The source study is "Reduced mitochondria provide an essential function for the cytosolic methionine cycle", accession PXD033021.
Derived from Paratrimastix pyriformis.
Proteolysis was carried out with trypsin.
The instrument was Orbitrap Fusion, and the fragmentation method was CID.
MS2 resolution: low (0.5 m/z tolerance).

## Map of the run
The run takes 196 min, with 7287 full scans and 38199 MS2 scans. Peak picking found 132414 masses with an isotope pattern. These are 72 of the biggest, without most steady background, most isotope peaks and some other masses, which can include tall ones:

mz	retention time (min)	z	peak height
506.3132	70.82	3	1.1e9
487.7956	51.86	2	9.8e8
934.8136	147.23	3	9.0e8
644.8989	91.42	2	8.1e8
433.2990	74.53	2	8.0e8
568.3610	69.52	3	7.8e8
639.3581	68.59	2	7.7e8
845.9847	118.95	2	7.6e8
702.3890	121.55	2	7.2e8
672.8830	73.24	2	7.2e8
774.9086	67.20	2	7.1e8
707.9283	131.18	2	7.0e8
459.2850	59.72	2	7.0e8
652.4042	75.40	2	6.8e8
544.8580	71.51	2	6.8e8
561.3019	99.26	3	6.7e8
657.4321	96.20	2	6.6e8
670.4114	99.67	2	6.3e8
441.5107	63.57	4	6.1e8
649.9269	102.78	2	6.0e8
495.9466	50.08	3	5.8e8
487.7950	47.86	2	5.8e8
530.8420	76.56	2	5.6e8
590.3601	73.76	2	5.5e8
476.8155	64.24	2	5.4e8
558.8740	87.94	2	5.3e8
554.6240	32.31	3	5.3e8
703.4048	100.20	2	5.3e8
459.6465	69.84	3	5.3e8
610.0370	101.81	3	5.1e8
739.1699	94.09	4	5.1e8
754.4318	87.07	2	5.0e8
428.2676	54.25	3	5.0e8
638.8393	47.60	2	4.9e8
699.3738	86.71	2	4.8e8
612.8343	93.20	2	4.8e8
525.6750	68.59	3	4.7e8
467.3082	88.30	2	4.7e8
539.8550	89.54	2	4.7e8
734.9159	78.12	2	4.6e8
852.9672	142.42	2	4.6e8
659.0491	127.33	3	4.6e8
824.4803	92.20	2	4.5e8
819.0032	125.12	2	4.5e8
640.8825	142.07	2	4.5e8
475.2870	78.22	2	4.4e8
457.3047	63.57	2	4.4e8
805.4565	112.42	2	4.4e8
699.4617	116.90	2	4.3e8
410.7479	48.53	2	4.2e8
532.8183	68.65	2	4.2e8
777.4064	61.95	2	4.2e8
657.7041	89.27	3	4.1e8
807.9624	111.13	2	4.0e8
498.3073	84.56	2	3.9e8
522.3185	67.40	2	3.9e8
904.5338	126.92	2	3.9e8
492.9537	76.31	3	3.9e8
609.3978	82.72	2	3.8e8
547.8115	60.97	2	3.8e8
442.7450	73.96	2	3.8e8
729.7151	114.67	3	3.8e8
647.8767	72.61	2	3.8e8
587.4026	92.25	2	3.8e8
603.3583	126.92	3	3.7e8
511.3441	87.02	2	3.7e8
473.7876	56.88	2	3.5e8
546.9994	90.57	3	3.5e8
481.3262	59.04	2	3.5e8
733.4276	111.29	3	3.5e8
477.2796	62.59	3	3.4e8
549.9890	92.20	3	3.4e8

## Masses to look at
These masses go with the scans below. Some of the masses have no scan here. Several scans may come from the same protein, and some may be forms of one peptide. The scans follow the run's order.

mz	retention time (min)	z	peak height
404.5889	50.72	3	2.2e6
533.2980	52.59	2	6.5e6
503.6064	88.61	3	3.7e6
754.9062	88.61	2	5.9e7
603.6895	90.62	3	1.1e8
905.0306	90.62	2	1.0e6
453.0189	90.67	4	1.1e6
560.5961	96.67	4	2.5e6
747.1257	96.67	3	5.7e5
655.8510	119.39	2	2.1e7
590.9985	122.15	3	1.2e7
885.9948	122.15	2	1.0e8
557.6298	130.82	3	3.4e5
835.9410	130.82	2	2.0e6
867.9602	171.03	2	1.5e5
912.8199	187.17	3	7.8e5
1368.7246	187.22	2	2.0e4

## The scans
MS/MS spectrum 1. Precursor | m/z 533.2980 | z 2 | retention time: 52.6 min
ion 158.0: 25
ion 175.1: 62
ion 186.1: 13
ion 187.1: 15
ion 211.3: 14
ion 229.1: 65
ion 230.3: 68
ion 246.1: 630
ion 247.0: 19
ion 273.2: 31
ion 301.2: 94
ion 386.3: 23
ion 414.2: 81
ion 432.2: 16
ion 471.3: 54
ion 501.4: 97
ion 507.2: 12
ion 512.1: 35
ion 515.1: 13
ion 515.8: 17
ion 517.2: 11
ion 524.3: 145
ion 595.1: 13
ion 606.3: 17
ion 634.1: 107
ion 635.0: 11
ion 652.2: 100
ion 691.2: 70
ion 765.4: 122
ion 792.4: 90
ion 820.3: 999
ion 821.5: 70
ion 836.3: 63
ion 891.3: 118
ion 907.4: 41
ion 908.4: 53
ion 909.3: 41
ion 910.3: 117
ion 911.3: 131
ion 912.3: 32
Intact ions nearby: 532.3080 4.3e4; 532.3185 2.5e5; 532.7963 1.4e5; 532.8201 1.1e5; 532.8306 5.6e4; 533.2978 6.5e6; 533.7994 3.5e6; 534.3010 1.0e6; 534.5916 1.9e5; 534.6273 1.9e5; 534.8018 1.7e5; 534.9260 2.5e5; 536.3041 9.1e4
Possible identities:
* [+229.1629]-ALGYGEAR: confident, 99%
Matched peaks: 158.0 [y1-NH3] | 175.1 [y1] | 229.1 [y2-NH3] | 246.1 [y2] | 273.2 [a1] | 301.2 [b1] | 386.3 [a2] | 414.2 [b2] | 471.3 [b3] | 524.3 [precursor-H2O++] | 634.1 [b4 or y6-H2O] | 652.2 [y6] | 691.2 [b5] | 765.4 [y7] | 792.4 [a6] | 820.3 [b6] | 891.3 [b7]

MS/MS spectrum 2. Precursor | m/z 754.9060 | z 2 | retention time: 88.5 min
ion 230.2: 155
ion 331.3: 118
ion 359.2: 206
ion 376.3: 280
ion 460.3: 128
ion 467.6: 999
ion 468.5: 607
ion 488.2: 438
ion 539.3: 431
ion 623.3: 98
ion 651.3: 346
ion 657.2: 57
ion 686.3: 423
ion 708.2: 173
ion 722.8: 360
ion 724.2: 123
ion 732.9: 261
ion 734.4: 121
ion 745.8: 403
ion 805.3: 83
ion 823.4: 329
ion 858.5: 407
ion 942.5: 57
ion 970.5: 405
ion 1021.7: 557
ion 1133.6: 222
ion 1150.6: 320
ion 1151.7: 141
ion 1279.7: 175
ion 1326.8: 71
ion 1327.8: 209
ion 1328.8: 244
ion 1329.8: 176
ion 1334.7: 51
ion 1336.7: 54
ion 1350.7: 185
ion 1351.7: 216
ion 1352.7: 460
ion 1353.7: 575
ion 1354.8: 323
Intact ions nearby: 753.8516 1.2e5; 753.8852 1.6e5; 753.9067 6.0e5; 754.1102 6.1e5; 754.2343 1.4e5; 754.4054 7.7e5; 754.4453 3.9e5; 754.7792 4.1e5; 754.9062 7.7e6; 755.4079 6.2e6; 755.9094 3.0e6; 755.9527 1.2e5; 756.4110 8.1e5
Possible identities:
* [+229.1629]-EEYTAFYK[+229.1629]: confident, 99%
Matched peaks: 331.3 [a1] | 359.2 [b1] | 376.3 [y1] | 460.3 [a2] | 488.2 [b2] | 539.3 [y2] | 623.3 [a3] | 651.3 [b3] | 686.3 [y3] | 734.4 [b4-H2O] | 745.8 [precursor-H2O++] | 805.3 [b5-H2O] | 823.4 [b5] | 858.5 [y5] | 942.5 [a6] | 970.5 [b6] | 1021.7 [y6] | 1133.6 [b7] | 1150.6 [y7] | 1151.7 [y7 M+1]

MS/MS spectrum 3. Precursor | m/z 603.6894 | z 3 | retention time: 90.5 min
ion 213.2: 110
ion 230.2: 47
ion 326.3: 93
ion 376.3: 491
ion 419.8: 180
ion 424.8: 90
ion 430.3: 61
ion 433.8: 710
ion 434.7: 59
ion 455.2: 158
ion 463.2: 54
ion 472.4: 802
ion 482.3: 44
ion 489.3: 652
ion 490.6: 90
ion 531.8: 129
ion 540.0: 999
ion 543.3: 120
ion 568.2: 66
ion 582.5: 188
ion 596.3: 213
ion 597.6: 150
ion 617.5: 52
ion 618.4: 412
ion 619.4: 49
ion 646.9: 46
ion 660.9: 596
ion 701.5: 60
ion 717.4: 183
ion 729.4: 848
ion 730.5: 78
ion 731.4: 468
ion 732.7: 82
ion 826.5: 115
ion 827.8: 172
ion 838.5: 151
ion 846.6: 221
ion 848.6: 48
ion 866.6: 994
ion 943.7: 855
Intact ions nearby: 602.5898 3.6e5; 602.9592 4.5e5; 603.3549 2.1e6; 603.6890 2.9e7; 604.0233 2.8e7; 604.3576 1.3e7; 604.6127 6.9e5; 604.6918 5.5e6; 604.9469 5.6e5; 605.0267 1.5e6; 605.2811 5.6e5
Possible identities:
* [+229.1629]-TVLGEHPDLEIK[+229.1629]: confident, 99%
Matched peaks: 376.3 [y1] | 424.8 [b6-H2O++] | 430.3 [b2] | 433.8 [b6++] | 463.2 [y6-H2O++] | 472.4 [y6++] | 482.3 [b7++] | 489.3 [y2] | 531.8 [y7-H2O++] | 540.0 [b8++] | 543.3 [b3] | 582.5 [b4-H2O] | 596.3 [b9++ or y8-H2O++] | 618.4 [y3] | 619.4 [y3 M+1] | 660.9 [b10++] | 701.5 [a5] | 717.4 [b11++] | 729.4 [b5] | 730.5 [b5 M+1] | 731.4 [y4] | 846.6 [y5] | 848.6 [b6-H2O] | 866.6 [b6] | 943.7 [y6]

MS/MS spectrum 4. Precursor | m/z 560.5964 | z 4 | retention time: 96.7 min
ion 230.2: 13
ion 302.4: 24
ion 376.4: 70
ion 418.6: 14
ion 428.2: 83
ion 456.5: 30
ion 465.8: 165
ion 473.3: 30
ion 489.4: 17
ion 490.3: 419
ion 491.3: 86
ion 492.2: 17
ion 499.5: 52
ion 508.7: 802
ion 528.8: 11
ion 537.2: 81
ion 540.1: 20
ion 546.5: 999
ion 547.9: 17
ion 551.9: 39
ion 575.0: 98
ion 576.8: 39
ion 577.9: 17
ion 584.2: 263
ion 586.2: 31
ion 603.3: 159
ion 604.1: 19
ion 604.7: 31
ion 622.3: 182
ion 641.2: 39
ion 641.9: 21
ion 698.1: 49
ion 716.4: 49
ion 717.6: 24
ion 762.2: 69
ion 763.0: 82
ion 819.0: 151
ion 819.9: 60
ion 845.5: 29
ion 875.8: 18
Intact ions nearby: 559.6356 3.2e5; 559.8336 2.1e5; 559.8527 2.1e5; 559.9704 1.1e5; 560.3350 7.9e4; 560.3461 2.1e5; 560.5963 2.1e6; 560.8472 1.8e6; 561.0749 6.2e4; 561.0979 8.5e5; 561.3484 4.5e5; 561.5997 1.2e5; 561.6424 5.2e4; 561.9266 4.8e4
Possible identities:
* [+229.1629]-VK[+229.1629]EVTHELELINK[+229.1629]: confident, 99%
Matched peaks: 302.4 [y3++] | 376.4 [y1] | 428.2 [b7+++] | 465.8 [b8+++] | 473.3 [y2-NH3] | 490.3 [y2] | 491.3 [y2 M+1] | 508.7 [b9+++ or b5++] | 546.5 [b10+++] | 576.8 [b6++] | 584.2 [b11+++] | 603.3 [y3] | 622.3 [b12+++] | 641.2 [b7++] | 698.1 [b8++] | 716.4 [y4] | 717.6 [y4 M+1] | 819.0 [b10++] | 845.5 [y5]

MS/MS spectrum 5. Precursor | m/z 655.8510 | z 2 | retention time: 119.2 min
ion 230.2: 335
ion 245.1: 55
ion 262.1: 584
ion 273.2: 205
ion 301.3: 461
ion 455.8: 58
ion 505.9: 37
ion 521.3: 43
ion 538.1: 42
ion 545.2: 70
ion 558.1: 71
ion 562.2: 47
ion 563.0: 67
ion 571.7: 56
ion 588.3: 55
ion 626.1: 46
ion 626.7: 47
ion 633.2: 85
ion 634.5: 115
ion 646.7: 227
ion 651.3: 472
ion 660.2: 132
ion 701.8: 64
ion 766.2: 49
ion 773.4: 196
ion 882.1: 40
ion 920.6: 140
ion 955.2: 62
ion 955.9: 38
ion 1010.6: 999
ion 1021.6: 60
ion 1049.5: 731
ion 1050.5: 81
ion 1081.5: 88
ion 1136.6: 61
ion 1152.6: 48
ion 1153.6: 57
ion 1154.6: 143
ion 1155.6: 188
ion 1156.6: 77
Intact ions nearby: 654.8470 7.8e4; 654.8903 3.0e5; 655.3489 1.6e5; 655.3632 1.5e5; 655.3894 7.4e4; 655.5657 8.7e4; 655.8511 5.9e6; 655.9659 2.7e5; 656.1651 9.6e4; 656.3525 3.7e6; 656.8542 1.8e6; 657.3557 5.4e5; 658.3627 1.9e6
Possible identities:
* [+229.1629]-APFDLFESR: confident, 99%
Matched peaks: 245.1 [y2-NH3] | 262.1 [y2] | 273.2 [a1] | 301.3 [b1] | 505.9 [y8++] | 521.3 [y4-NH3] | 538.1 [y4] | 545.2 [b3] | 633.2 [y5-H2O] | 646.7 [precursor-H2O++] | 651.3 [y5] | 660.2 [b4] | 766.2 [y6] | 773.4 [b5] | 920.6 [b6] | 1010.6 [y8] | 1021.6 [a7] | 1049.5 [b7] | 1050.5 [b7 M+1] | 1136.6 [b8]

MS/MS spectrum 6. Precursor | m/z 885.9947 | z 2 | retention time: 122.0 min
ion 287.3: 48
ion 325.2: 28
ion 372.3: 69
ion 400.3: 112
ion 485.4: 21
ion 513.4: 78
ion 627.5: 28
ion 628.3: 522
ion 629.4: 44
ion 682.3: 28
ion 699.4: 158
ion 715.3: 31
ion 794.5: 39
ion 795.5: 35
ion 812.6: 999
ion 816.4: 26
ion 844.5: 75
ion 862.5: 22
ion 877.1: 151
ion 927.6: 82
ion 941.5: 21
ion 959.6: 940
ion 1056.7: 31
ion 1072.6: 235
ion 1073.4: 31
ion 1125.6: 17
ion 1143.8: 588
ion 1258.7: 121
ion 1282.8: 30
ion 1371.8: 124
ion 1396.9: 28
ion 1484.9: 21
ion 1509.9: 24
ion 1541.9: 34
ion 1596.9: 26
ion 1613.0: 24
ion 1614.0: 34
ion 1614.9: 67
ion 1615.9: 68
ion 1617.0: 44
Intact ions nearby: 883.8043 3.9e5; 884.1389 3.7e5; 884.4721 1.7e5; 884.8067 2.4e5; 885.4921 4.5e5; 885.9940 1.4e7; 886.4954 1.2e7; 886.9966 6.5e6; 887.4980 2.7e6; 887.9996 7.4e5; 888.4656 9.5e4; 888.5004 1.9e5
Possible identities:
* [+229.1629]-GIIDSEDLPLNISR: confident, 99%
Matched peaks: 287.3 [b1] | 372.3 [a2] | 400.3 [b2] | 485.4 [a3] | 513.4 [b3] | 628.3 [b4] | 629.4 [b4 M+1] | 682.3 [y6-NH3] | 699.4 [y6] | 715.3 [b5] | 794.5 [y7-H2O] | 812.6 [y7] | 816.4 [a6] | 844.5 [b6] | 877.1 [precursor-H2O++] | 927.6 [y8] | 941.5 [b7-H2O] | 959.6 [b7] | 1056.7 [y9] | 1072.6 [b8] | 1073.4 [b8 M+1] | 1125.6 [y10-H2O] | 1143.8 [y10] | 1258.7 [y11] | 1282.8 [b10] | 1371.8 [y12] | 1396.9 [b11] | 1484.9 [y13] | 1509.9 [b12] | 1596.9 [b13]

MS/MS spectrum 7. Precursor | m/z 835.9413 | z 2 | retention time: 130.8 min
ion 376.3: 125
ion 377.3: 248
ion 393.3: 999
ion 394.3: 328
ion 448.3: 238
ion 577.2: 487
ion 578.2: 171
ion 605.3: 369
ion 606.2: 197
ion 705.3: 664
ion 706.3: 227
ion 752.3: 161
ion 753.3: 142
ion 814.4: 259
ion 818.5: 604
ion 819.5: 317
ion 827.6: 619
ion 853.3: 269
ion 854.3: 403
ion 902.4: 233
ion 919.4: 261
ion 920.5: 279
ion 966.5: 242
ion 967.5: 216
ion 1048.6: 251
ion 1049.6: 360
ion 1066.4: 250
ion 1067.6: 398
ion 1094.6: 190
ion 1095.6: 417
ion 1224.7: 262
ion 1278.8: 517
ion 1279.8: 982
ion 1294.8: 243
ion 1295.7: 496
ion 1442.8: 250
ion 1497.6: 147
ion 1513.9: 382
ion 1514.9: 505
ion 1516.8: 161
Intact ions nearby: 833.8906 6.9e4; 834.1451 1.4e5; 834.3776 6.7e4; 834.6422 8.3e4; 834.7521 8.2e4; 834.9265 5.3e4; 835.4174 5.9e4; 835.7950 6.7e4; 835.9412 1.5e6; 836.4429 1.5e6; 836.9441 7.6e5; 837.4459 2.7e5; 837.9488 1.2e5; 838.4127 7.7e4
Possible identities:
* [+229.1629]-FAEQITFPDFAR: confident, 99%
Matched peaks: 377.3 [b1] | 393.3 [y3] | 394.3 [y3 M+1] | 448.3 [b2] | 577.2 [b3] | 578.2 [b3 M+1] | 605.3 [y5] | 705.3 [b4] | 706.3 [b4 M+1] | 752.3 [y6] | 818.5 [b5] | 819.5 [b5 M+1] | 853.3 [y7] | 902.4 [b6-NH3] | 919.4 [b6] | 966.5 [y8] | 1048.6 [b7-H2O] | 1066.4 [b7] | 1094.6 [y9] | 1294.8 [y11]

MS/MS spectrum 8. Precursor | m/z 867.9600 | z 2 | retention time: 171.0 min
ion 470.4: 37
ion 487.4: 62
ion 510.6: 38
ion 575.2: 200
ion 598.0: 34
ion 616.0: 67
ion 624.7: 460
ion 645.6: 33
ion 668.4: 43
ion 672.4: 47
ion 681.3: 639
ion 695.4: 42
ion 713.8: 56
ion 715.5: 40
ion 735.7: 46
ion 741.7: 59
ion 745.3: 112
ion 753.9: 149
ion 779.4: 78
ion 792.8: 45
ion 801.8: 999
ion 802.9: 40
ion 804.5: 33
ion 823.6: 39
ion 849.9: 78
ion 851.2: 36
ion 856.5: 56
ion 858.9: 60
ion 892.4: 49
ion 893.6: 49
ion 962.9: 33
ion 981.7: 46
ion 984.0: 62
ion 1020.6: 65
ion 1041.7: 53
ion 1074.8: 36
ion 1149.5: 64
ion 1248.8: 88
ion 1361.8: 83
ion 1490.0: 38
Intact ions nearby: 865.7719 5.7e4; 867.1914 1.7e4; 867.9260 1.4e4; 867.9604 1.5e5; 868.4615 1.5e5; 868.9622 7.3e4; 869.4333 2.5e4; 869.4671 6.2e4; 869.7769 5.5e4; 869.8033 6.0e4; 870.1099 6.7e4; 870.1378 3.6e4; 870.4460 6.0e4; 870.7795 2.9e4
Possible identities:
* [+229.1629]-DPSSYLQEVLQLN: fairly confident, 90%
Matched peaks: 470.4 [y4-NH3] | 487.4 [y4] | 715.5 [y6] | 779.4 [b5] | 892.4 [b6] | 1020.6 [b7] | 1149.5 [b8] | 1248.8 [b9] | 1361.8 [b10] | 1490.0 [b11]

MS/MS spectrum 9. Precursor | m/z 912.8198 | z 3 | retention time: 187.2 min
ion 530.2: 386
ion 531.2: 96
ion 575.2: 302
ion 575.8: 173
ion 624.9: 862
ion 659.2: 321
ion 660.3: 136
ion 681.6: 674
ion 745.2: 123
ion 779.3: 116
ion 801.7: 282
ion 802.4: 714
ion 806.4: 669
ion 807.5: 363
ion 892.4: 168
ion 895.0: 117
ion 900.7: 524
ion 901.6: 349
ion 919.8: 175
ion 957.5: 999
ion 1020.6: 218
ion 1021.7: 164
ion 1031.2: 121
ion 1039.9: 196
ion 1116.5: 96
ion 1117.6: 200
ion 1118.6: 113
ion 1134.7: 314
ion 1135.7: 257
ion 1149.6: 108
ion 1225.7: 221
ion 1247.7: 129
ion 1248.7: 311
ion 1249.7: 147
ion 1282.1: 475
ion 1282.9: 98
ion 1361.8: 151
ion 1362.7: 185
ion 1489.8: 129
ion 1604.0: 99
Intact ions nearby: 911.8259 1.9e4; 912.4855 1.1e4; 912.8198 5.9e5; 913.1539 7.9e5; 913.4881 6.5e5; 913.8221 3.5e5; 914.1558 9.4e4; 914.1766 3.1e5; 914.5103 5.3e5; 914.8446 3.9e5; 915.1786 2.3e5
Against scan 8, this peptide measures about 1001.53 Da heavier. The peaks in common include that scan's b5, b6, b8, b9, b10 and b11.
Possible identities:
* [+229.1629]-DPSSYLQEVLQLNTLFENQLR: confident, 99%
Matched peaks: 530.2 [y4] | 531.2 [y4 M+1] | 659.2 [y5] | 660.3 [y5 M+1] | 681.6 [b10++] | 745.2 [y12++] | 779.3 [b5] | 802.4 [b12++] | 806.4 [y6] | 807.5 [y6 M+1] | 892.4 [b6] | 900.7 [b14-H2O++] | 919.8 [y7] | 1020.6 [y8 or b7] | 1039.9 [b16++] | 1116.5 [y9-H2O] | 1117.6 [y9-NH3] | 1118.6 [y9-NH3 M+1] | 1134.7 [y9] | 1135.7 [y9 M+1] | 1149.6 [b8] | 1247.7 [y10] | 1248.7 [b9] | 1249.7 [b9 M+1] | 1282.1 [b20++] | 1361.8 [b10] | 1489.8 [b11]

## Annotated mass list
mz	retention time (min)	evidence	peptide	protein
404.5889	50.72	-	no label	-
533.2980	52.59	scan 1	[+229.1629]-ALGYGEAR	Protein SDA1 (A0ABQ8UTD5)
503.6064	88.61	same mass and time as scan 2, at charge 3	[+229.1629]-EEYTAFYK[+229.1629]	Heat shock cognate protein 80 (A0ABQ8UAM0)
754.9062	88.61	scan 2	[+229.1629]-EEYTAFYK[+229.1629]	Heat shock cognate protein 80 (A0ABQ8UAM0)
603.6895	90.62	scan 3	[+229.1629]-TVLGEHPDLEIK[+229.1629]	Heat shock cognate protein 80 (A0ABQ8UAM0)
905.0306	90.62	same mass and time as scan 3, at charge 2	[+229.1629]-TVLGEHPDLEIK[+229.1629]	Heat shock cognate protein 80 (A0ABQ8UAM0)
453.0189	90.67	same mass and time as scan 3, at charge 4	[+229.1629]-TVLGEHPDLEIK[+229.1629]	Heat shock cognate protein 80 (A0ABQ8UAM0)
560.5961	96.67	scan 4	[+229.1629]-VK[+229.1629]EVTHELELINK[+229.1629]	Heat shock cognate protein 80 (A0ABQ8UAM0)
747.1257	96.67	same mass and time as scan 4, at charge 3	[+229.1629]-VK[+229.1629]EVTHELELINK[+229.1629]	Heat shock cognate protein 80 (A0ABQ8UAM0)
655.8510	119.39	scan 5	[+229.1629]-APFDLFESR	Heat shock cognate protein 80 (A0ABQ8UAM0)
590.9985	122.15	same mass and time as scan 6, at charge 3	[+229.1629]-GIIDSEDLPLNISR	Heat shock cognate protein 80 (A0ABQ8UAM0)
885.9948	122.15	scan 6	[+229.1629]-GIIDSEDLPLNISR	Heat shock cognate protein 80 (A0ABQ8UAM0)
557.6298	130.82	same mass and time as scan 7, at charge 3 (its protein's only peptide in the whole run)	[+229.1629]-FAEQITFPDFAR	Radial spoke protein 11 (A0ABQ8UMA9) (rests on one peptide)
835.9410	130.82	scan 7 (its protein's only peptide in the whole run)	[+229.1629]-FAEQITFPDFAR	Radial spoke protein 11 (A0ABQ8UMA9) (rests on one peptide)
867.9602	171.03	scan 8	[+229.1629]-DPSSYLQEVLQLN	Protein SDA1 (A0ABQ8UTD5)
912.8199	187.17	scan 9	[+229.1629]-DPSSYLQEVLQLNTLFENQLR	Protein SDA1 (A0ABQ8UTD5)
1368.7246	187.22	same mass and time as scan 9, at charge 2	[+229.1629]-DPSSYLQEVLQLNTLFENQLR	Protein SDA1 (A0ABQ8UTD5)

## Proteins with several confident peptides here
- Scans 1, 8 and 9: 3 peptides of Protein SDA1 (PAPYR_3715, A0ABQ8UTD5). These scans cover residues 16-36 and 469-476 of its 813 residues.
- Scans 2, 3, 4, 5 and 6: 5 peptides of Heat shock cognate protein 80 (PAPYR_10230, A0ABQ8UAM0). These scans cover residues 58-69, 257-269, 284-291, 324-332 and 364-377 of its 721 residues.